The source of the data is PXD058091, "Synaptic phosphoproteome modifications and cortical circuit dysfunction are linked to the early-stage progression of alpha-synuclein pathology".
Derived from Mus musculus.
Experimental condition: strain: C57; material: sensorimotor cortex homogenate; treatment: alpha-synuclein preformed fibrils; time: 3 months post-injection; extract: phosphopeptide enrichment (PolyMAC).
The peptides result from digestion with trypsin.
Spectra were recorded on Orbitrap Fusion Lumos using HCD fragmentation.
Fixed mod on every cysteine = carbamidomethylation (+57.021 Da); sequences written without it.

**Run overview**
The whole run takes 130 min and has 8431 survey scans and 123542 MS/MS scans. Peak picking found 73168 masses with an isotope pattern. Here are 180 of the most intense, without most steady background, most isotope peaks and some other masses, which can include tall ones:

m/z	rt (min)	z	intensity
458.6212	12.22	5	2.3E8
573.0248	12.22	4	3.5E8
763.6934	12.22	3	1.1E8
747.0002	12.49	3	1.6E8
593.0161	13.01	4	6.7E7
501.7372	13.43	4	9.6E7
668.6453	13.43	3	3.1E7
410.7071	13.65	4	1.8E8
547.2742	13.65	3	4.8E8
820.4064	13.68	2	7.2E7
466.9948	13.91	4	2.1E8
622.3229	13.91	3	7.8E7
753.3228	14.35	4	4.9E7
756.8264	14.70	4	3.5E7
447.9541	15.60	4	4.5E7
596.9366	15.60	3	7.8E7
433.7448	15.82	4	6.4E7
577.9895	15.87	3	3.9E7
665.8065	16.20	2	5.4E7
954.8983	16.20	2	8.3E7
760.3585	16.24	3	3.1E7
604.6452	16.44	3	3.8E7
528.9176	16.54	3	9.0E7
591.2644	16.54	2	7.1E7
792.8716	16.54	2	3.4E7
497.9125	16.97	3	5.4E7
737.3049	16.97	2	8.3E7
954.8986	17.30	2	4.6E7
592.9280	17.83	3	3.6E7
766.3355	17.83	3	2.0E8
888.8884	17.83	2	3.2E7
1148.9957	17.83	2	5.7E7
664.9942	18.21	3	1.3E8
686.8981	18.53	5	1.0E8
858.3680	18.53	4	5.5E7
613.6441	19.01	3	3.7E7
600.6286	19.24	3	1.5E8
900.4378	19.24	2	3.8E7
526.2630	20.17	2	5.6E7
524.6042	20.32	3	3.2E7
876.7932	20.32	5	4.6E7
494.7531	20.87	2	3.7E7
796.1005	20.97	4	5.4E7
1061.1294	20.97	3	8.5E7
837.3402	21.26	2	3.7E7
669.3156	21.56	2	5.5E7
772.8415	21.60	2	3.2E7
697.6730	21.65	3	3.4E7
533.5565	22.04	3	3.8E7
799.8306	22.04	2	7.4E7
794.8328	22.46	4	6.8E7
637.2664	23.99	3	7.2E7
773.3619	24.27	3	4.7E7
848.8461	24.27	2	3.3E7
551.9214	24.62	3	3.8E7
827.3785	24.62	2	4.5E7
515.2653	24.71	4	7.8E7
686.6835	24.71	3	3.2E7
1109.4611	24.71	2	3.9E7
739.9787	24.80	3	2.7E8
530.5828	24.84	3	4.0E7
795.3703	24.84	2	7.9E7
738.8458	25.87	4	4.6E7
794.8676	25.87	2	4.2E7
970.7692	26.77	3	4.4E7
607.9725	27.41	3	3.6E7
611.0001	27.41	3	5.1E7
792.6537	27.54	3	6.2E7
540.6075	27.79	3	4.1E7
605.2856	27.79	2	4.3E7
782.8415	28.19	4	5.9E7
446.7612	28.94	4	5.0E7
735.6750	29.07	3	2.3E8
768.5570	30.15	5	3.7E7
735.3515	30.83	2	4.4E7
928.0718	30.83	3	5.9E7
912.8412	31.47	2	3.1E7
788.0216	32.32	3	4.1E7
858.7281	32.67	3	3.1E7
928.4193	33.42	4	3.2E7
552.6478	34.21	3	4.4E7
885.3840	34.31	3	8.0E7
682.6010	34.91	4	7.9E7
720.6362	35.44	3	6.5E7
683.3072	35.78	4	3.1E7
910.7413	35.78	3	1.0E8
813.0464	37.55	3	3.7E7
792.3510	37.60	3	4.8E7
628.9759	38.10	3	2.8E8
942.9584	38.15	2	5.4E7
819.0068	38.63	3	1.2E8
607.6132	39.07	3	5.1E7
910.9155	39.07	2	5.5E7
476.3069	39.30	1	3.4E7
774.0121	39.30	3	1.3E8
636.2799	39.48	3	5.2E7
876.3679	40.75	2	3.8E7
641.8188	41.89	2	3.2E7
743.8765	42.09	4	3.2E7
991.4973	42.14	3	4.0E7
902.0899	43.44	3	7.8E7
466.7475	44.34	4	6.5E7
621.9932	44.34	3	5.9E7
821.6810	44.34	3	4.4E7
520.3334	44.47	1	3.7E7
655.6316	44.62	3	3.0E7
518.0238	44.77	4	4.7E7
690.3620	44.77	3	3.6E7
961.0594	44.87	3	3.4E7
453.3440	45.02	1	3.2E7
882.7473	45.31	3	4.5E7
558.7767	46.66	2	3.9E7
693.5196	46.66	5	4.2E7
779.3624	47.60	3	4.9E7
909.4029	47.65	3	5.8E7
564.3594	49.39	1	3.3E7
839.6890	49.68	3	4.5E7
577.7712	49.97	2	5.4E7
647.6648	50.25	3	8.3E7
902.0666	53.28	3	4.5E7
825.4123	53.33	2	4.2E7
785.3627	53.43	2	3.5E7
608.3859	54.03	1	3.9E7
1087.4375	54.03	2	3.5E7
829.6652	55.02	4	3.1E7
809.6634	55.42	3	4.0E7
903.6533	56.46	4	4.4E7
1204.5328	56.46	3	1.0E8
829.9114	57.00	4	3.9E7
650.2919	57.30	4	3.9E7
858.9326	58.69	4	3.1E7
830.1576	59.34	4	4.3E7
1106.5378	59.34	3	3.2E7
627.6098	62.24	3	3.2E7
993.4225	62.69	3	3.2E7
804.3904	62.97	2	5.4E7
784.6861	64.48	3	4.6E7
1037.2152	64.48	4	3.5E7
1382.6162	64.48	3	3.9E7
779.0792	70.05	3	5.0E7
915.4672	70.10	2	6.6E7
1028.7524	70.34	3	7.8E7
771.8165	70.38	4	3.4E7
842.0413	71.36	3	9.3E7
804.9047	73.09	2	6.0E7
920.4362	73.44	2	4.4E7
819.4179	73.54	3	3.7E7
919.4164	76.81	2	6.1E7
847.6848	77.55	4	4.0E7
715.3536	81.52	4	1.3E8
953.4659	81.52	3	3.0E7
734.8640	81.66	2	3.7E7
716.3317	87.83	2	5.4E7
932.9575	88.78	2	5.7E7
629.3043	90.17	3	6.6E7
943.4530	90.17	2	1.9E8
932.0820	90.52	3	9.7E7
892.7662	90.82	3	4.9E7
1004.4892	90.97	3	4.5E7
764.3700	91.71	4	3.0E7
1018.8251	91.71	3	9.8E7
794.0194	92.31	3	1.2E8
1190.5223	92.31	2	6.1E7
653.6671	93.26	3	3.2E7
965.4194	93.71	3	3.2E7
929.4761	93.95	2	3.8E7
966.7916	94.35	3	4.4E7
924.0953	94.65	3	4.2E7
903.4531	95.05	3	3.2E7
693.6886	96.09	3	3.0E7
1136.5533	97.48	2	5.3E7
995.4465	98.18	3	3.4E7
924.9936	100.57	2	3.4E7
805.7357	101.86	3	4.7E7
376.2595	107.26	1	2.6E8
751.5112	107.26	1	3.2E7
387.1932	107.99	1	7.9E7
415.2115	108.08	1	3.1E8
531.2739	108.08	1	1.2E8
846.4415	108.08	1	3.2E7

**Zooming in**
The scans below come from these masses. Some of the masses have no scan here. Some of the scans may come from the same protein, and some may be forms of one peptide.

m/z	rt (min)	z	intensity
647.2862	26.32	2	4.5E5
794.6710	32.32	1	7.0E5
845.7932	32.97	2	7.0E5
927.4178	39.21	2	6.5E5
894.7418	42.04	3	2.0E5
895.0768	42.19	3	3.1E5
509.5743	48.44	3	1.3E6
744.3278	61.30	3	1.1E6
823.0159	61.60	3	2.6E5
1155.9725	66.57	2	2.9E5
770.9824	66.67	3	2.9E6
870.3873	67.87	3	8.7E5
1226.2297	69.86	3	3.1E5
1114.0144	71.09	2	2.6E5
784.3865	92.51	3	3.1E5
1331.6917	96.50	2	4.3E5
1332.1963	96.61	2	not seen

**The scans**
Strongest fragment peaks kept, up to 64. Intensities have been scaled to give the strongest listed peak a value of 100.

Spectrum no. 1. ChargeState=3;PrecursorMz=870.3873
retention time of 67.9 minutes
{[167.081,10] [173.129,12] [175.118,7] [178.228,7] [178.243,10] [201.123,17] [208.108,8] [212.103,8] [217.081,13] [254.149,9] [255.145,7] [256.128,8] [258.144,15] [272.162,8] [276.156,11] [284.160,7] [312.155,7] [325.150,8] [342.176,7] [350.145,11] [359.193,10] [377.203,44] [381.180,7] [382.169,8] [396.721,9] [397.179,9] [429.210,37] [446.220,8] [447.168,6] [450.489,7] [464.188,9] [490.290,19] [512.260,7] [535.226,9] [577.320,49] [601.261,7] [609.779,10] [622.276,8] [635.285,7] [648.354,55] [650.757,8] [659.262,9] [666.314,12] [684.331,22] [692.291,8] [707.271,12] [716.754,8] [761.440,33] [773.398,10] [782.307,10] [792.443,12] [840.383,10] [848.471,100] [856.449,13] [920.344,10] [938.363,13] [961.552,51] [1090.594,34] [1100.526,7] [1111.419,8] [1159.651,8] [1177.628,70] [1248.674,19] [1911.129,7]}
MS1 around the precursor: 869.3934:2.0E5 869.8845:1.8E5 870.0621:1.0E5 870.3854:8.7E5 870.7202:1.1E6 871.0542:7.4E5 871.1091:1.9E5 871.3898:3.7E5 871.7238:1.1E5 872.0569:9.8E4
Interpretation: SSKGS[+79.9663]PTGSS[+79.9663]PNNASELSLASLTEK [about even, 55%]; alternatively SS[+79.9663]KGSPTGSS[+79.9663]PNNASELSLASLTEK [less likely, 15%]; alternatively SSKGS[+79.9663]PTGS[+79.9663]SPNNASELSLASLTEK [less likely, 15%]; alternatively S[+79.9663]SKGSPTGSS[+79.9663]PNNASELSLASLTEK [less likely, 10%]
Fragment assignments for the first candidate: 173.129: int(LS-CO), 201.123: int(LS), 212.103: int(PN), 217.081: int(SE), 254.149: int(SLA-H2O), 256.128: int(PTG), 258.144: y2-H2O, 272.162: int(SLA), 276.156: y2, 342.176: b4-H2O, 359.193: y3-H2O, 377.203: y3, 397.179: int(PNNA), 429.210: b5-H3PO4, 490.290: y4, 577.320: y5, 648.354: y6, 684.331: b8-H3PO4, 707.271: b7-H2O, 716.754: b14^2, 761.440: y7, 782.307: b8, 848.471: y8, 938.363: b10-H3PO4, 961.552: y9, 1090.594: y10, 1177.628: y11, 1248.674: y12

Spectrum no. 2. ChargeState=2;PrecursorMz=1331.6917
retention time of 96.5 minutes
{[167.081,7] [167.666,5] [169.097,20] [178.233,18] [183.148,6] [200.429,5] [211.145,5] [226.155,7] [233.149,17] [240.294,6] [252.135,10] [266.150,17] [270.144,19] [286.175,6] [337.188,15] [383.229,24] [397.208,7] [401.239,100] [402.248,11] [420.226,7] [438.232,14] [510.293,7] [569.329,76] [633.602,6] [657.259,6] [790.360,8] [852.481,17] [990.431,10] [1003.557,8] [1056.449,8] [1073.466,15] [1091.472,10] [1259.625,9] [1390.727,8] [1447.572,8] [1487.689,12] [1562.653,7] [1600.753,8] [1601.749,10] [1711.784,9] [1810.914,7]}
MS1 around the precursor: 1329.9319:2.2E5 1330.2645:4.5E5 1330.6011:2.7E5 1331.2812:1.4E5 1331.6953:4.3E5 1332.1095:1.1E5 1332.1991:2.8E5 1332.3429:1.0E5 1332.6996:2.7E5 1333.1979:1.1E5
Interpretation: KPS[+79.9663]PTQAAETPALDLPLPSVPAPATL [more likely than not, 75%]; alternatively KPSPT[+79.9663]QAAETPALDLPLPSVPAPATL [less likely, 15%]
Fragment assignments for the first candidate: 169.097: int(PA), 183.148: int(LP-CO), 211.145: int(LP), 226.155: b2, 233.149: y2, 252.135: int(TPA-H2O), 266.150: int(PAP), 270.144: int(TPA), 286.175: y3-H2O, 337.188: int(PAPA), 383.229: y4-H2O, 397.208: int(PALD), 401.239: y4, 438.232: int(PAPAT), 510.293: int(PALDL), 569.329: y6, 790.360: b7, 852.481: y9, 990.431: b9, 1073.466: b10-H2O, 1091.472: b10, 1487.689: b14, 1600.753: b15, 1601.749: b15 13C, 1810.914: b17

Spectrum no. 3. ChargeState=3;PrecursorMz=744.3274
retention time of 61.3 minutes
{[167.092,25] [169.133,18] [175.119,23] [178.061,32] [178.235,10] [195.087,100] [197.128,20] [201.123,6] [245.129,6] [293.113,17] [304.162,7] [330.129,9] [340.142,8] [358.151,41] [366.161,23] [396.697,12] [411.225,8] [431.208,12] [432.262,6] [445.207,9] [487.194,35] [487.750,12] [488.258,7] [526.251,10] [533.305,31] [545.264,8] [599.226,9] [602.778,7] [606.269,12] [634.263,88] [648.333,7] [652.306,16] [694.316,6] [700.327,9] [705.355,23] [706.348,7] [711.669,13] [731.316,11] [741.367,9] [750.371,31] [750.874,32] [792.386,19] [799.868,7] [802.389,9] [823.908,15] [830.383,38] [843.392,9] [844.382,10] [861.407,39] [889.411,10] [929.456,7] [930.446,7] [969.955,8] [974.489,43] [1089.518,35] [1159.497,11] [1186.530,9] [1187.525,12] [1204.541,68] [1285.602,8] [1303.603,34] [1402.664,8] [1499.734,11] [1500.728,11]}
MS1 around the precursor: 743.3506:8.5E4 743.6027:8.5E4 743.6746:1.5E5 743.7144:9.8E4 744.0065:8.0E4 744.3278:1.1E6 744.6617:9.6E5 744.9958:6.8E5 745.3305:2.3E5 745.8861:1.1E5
Interpretation: GHYEFPVVDDLS[+79.9663]SGDTKER [almost certain, 99%]
Fragment assignments: 167.092: a2, 169.133: int(PV-CO), 175.119: y1, 195.087: b2, 197.128: int(PV), 245.129: int(FP), 293.113: int(YE), 304.162: y2, 330.129: int(VDD), 340.142: b3-H2O, 358.151: b3, 366.161: b6^2, 396.697: y7^2, 411.225: int(PVVD), 431.208: y8-H3PO4^2, 487.194: b4, 487.750: y9-H3PO4^2, 526.251: int(PVVDD), 533.305: y4, 545.264: y10-H3PO4^2, 602.778: y11-H3PO4^2, 606.269: a5, 634.263: b5, 648.333: y5, 652.306: y12-H3PO4^2, 705.355: y6, 711.669: p-H3PO4^3, 731.316: b6, 750.371: y14-H3PO4^2, 750.874: y14-H3PO4^2 13C, 792.386: y7, 802.389: a7, 823.908: y15-H3PO4^2, 830.383: b7, 861.407: y8-H3PO4, 929.456: b8, 969.955: y17-H3PO4^2, 974.489: y9-H3PO4, 1089.518: y10-H3PO4, 1159.497: b10, 1204.541: y11-H3PO4, 1303.603: y12-H3PO4, 1499.734: y14-H3PO4, 1500.728: y14-H3PO4 13C

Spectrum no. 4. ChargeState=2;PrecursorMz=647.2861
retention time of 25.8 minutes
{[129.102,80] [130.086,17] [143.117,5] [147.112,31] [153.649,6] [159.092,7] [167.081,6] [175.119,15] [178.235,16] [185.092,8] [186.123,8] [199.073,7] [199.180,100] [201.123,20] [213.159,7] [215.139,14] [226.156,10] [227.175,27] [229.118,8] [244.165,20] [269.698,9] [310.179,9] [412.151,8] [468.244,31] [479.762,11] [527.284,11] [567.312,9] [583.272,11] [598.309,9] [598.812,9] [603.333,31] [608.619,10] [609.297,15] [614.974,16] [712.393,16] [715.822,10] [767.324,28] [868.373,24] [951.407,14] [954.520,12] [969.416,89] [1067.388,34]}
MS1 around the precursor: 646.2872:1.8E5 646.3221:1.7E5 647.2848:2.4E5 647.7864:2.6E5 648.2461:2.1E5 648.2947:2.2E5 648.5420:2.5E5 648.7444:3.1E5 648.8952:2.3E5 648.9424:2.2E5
Interpretation: LITTDS[+79.9663]DGTYK [highly likely, 85%]; alternatively LITT[+79.9663]DSDGTYK [less likely, 10%]
Fragment assignments for the first candidate: 129.102: y1-H2O, 130.086: y1-NH3, 147.112: y1, 199.180: a2, 215.139: int(IT), 227.175: b2, 310.179: y2, 468.244: y4, 583.272: y5, 767.324: y7-H3PO4, 868.373: y8-H3PO4, 969.416: y9-H3PO4, 1067.388: y9

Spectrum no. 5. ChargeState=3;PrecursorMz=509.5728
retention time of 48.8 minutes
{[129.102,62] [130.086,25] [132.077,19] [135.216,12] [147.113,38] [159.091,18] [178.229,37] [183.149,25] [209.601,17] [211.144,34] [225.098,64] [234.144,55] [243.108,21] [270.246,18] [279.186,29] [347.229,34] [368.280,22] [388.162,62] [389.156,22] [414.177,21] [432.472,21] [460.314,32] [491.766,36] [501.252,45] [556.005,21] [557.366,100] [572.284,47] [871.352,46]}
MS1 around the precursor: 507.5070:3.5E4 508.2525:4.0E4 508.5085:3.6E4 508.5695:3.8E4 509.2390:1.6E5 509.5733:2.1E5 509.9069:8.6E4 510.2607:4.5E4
Interpretation: SHYLADS[+79.9663]DPLISK as its M+1 isotope [almost certain, 99%]
Fragment assignments: 129.102: y1-H2O, 130.086: y1-NH3, 147.113: y1, 183.149: int(PL-CO), 211.144: int(PL), 225.098: b2, 234.144: y2, 279.186: y5^2, 347.229: y3, 388.162: b3, 460.314: y4, 501.252: b4, 557.366: y5, 572.284: b5, 871.352: b8-H3PO4

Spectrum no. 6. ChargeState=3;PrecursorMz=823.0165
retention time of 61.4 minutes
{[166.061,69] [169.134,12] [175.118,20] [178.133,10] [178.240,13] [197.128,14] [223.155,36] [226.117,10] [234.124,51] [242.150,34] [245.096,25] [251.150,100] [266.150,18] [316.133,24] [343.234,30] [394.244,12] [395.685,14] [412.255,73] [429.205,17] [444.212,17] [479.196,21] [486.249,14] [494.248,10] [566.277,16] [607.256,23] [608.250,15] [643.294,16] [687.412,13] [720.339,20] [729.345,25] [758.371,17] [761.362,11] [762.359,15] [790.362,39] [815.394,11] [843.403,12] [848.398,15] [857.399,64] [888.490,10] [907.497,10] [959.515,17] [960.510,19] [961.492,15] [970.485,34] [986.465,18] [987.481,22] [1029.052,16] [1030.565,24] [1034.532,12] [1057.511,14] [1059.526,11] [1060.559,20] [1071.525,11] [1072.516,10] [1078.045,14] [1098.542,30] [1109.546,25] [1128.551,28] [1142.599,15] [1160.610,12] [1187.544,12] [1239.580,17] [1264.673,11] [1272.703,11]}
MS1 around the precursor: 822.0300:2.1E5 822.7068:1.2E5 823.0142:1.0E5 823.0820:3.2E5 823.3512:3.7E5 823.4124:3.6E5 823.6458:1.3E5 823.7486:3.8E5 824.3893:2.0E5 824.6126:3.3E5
Interpretation: RGHYEFPVVDDLS[+79.9663]S[+79.9663]GDTKER [about even, 45%]; alternatively RGHYEFPVVDDLSS[+79.9663]GDT[+79.9663]KER [less likely, 30%]; alternatively RGHYEFPVVDDLS[+79.9663]SGDT[+79.9663]KER [less likely, 10%]
Fragment assignments for the first candidate: 175.118: y1, 395.685: b6^2, 444.212: b7^2, 643.294: b5, 790.362: b6

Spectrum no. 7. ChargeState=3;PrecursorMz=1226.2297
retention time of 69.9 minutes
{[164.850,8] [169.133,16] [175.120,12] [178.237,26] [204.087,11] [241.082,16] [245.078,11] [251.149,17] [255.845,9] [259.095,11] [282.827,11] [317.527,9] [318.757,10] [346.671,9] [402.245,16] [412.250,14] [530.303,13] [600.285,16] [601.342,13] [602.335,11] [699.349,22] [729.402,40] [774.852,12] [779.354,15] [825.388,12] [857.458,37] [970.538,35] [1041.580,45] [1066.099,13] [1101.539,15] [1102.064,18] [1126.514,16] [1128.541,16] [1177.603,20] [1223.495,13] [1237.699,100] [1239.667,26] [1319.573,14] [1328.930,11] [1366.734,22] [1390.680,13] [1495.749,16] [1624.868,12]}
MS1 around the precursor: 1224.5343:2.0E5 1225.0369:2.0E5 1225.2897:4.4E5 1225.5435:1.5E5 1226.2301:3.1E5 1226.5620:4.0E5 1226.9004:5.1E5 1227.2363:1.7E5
Interpretation: RGNNSAVGS[+79.9663]NADLTIEEDEEEEPVALQQAQQVR [highly likely, 85%]; alternatively RGNNSAVGSNADLT[+79.9663]IEEDEEEEPVALQQAQQVR [less likely, 5%]
Fragment assignments for the first candidate: 175.120: y1, 245.078: int(ED), 402.245: y3, 530.303: y4, 600.285: b6, 601.342: y5, 699.349: b7, 729.402: y6, 825.388: b9-H3PO4, 857.458: y7, 970.538: y8, 1041.580: y9, 1223.495: b12, 1237.699: y11, 1366.734: y12

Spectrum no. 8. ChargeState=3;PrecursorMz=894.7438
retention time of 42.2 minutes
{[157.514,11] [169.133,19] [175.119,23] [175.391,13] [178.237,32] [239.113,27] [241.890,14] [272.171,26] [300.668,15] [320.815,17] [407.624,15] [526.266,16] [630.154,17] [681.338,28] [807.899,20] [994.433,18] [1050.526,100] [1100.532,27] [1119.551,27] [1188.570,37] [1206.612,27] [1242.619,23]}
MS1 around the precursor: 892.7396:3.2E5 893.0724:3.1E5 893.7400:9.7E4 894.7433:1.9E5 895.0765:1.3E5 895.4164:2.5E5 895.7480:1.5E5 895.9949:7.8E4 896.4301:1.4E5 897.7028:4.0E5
Interpretation: HTEDTISVASSLHSS[+79.9663]PPASPQNSPR [more likely than not, 65%]; alternatively HTEDTISVASSLHSSPPASPQNS[+79.9663]PR [less likely, 5%]; alternatively HTEDTIS[+79.9663]VASSLHSSPPASPQNSPR [less likely, 5%]
Fragment assignments for the first candidate: 175.119: y1, 239.113: b2, 272.171: y2, 681.338: y6-NH3, 1050.526: y10, 1100.532: y21^2, 1119.551: y11-H3PO4

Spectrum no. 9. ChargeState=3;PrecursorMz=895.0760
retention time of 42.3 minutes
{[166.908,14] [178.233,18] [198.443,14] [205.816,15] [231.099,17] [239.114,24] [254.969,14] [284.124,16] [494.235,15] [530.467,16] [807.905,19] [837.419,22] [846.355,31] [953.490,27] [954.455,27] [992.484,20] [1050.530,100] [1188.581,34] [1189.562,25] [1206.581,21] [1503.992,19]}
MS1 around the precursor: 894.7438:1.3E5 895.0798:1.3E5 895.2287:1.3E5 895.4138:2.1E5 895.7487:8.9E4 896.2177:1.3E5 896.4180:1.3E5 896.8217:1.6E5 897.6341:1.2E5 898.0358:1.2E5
Interpretation: HTEDTISVASSLHSS[+79.9663]PPASPQNSPR as its M+1 isotope [more likely than not, 80%]; alternatively HTEDTISVASSLHS[+79.9663]SPPASPQNSPR as its M+1 isotope [less likely, 5%]
Fragment assignments for the first candidate: 231.099: int(TE), 239.114: b2, 953.490: y9, 954.455: b9, 992.484: b20-H3PO4^2, 1050.530: y10, 1206.581: y12-H3PO4

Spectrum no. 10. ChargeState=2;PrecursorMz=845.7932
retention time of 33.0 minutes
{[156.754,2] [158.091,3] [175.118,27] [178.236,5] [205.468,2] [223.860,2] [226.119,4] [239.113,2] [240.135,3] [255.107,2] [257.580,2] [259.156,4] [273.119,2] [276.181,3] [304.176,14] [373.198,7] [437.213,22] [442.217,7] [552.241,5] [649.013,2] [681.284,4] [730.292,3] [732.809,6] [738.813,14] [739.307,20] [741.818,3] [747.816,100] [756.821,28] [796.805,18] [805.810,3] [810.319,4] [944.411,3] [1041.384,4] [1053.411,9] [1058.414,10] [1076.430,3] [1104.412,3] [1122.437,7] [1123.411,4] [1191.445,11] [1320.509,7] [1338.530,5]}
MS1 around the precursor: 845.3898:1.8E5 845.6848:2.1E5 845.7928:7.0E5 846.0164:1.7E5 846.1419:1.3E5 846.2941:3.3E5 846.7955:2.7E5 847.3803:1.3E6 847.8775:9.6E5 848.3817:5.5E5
Interpretation: RFS[+79.9663]S[+79.9663]GGEEEDFDR [almost certain, 99%]
Fragment assignments: 158.091: y1-NH3, 175.118: y1, 273.119: y2-NH3, 276.181: a2, 304.176: b2, 373.198: b3-H3PO4, 437.213: y3, 552.241: y4, 681.284: y5, 796.805: p-H3PO4^2, 810.319: y6, 1053.411: y9, 1122.437: y10-H3PO4

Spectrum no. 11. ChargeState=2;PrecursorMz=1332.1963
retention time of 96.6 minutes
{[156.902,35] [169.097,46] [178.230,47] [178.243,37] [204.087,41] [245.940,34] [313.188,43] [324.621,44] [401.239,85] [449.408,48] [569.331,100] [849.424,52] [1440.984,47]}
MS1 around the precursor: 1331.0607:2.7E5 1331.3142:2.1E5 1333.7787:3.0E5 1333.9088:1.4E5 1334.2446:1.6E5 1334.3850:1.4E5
Interpretation: unassigned

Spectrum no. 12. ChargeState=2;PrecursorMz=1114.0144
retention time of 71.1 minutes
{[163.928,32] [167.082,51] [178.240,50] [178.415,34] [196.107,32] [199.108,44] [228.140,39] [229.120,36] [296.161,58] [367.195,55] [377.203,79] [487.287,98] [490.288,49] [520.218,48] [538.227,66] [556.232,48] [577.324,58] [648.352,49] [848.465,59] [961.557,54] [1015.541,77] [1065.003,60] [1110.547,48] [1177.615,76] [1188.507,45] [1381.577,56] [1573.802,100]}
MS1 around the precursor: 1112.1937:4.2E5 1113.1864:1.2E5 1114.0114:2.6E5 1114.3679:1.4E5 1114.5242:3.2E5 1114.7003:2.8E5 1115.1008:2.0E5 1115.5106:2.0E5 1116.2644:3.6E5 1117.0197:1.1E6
Interpretation: GSPTGSS[+79.9663]PNNASELSLASLTEK [about even, 45%]; alternatively GS[+79.9663]PTGSSPNNASELSLASLTEK [less likely, 25%]; alternatively GSPTGS[+79.9663]SPNNASELSLASLTEK [less likely, 10%]; alternatively GSPT[+79.9663]GSSPNNASELSLASLTEK [less likely, 5%]
Fragment assignments for the first candidate: 199.108: int(PT), 377.203: y3, 490.288: y4, 556.232: b7-H3PO4, 577.324: y5, 648.352: y6, 848.465: y8, 961.557: y9, 1065.003: p-H3PO4^2, 1177.615: y11, 1573.802: y15

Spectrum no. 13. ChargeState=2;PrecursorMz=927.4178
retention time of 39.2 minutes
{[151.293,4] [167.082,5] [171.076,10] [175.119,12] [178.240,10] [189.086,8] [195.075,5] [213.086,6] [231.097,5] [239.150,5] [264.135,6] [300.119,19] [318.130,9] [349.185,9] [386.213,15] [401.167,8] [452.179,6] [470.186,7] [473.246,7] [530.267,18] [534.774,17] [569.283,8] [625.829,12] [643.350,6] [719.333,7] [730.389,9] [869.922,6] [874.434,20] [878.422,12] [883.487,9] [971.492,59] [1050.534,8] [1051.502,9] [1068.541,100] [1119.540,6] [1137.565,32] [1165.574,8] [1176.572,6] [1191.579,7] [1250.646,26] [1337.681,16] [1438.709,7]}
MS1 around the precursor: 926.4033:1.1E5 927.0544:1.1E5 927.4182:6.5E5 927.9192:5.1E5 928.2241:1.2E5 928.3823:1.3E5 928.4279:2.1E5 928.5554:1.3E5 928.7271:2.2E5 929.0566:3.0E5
Interpretation: TSETSIS[+79.9663]PPGSSIGSPNR [almost certain, 99%]
Fragment assignments: 171.076: b2-H2O, 175.119: y1, 189.086: b2, 213.086: int(ET-H2O), 231.097: int(ET), 300.119: b3-H2O, 318.130: b3, 386.213: y3, 401.167: b4-H2O, 473.246: y4, 530.267: y5, 534.774: y11^2, 569.283: y12-H3PO4^2, 625.829: y13-H3PO4^2, 643.350: y6, 730.389: y7, 874.434: y9, 878.422: p-H3PO4^2, 971.492: y10, 1050.534: y11-H2O, 1051.502: y11-NH3, 1068.541: y11, 1137.565: y12-H3PO4, 1250.646: y13-H3PO4, 1337.681: y14-H3PO4, 1438.709: y15-H3PO4

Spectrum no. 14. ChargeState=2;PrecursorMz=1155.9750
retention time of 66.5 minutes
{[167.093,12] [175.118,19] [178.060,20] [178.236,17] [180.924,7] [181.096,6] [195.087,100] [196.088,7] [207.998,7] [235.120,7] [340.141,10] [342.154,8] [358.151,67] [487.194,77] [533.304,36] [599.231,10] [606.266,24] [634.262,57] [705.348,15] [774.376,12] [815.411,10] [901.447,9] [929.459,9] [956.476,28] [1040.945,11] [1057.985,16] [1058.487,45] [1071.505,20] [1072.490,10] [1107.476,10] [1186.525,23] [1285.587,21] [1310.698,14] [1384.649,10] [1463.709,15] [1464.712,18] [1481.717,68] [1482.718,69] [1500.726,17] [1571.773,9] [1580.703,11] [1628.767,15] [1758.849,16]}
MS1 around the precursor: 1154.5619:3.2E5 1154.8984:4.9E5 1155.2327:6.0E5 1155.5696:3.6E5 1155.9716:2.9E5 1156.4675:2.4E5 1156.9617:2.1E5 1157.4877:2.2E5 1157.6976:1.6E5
Against scan 3, the neutral mass is about 79.98 Da heavier. Shared peaks include scan 3's b2, b3, b4, b5, b8, y1, y4 and y6.
Interpretation: GHYEFPVVDDLS[+79.9663]S[+79.9663]GDTKER [almost certain, 99%]
Fragment assignments: 167.093: a2, 175.118: y1, 195.087: b2, 340.141: b3-H2O, 358.151: b3, 487.194: b4, 533.304: y4, 606.266: a5, 634.262: b5, 705.348: y6, 774.376: y7-H3PO4, 929.459: b8

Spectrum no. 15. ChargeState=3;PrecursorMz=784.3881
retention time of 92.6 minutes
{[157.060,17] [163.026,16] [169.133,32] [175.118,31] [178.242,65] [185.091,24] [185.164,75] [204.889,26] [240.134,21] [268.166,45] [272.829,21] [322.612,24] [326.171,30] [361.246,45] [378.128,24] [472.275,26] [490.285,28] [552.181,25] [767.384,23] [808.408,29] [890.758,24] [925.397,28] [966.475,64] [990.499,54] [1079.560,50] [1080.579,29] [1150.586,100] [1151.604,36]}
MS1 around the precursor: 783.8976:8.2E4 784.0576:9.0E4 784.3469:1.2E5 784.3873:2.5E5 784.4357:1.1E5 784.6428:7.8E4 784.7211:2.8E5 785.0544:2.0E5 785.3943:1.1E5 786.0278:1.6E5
Interpretation: LVS[+79.9663]SESKNYIALDDFVELTK [less likely, 35%]; alternatively LVSS[+79.9663]ESKNYIALDDFVELTK [less likely, 35%]; alternatively LVSSES[+79.9663]KNYIALDDFVELTK [less likely, 15%]
Fragment assignments for the first candidate: 185.164: a2, 361.246: y3, 378.128: int(DDF), 472.275: y4-H2O, 490.285: y4, 925.397: b8, 966.475: y8, 990.499: b9-H3PO4, 1079.560: y9, 1150.586: y10

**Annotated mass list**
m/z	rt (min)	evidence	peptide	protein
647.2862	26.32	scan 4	LITTDS[+79.9663]DGTYK (site uncertain)	Kiaa1549
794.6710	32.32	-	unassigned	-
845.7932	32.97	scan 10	RFS[+79.9663]S[+79.9663]GGEEEDFDR	Ablim3
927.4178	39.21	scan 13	TSETSIS[+79.9663]PPGSSIGSPNR	Ablim3
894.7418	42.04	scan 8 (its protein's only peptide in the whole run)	HTEDTISVASSLHSS[+79.9663]PPASPQNSPR (uncertain)	Rapgef6, if the peptide is right (rests on one peptide)
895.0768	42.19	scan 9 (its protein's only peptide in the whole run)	HTEDTISVASSLHSS[+79.9663]PPASPQNSPR as its M+1 isotope (site uncertain)	Rapgef6 (rests on one peptide)
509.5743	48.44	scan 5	SHYLADS[+79.9663]DPLISK as its M+1 isotope	Ablim3
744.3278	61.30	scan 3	GHYEFPVVDDLS[+79.9663]SGDTKER	Kiaa1549
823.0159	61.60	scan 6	RGHYEFPVVDDLS[+79.9663]S[+79.9663]GDTKER (site uncertain)	Kiaa1549
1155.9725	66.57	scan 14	GHYEFPVVDDLS[+79.9663]S[+79.9663]GDTKER	Kiaa1549
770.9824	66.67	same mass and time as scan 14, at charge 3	GHYEFPVVDDLS[+79.9663]S[+79.9663]GDTKER	Kiaa1549
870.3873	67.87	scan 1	SSKGS[+79.9663]PTGSS[+79.9663]PNNASELSLASLTEK (site uncertain)	Specc1
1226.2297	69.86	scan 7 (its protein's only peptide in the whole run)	RGNNSAVGS[+79.9663]NADLTIEEDEEEEPVALQQAQQVR (site uncertain)	Cavin2 (rests on one peptide)
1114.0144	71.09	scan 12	GSPTGSS[+79.9663]PNNASELSLASLTEK (site uncertain)	Specc1
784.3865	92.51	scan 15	LVS[+79.9663]SESKNYIALDDFVELTK (site uncertain)	Wfs1
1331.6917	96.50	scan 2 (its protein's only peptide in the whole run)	KPS[+79.9663]PTQAAETPALDLPLPSVPAPATL (site uncertain)	Nelfb (rests on one peptide)
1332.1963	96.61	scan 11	unassigned	-

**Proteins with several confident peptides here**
- Scans 1 and 12: 2 peptides of Cytospin-B (Specc1, Q5SXY1). These scans cover residues 351-375 of its 1067 residues.
- Scans 3, 4, 6 and 14: 3 peptides of UPF0606 protein KIAA1549 (Kiaa1549, Q68FD9). These scans cover residues 1531-1550 and 1608-1618 of its 1940 residues.
- Scans 5, 10 and 13: 3 peptides of Actin-binding LIM protein 3 (Ablim3, Q69ZX8). These scans cover residues 276-293, 500-512 and 569-581 of its 682 residues.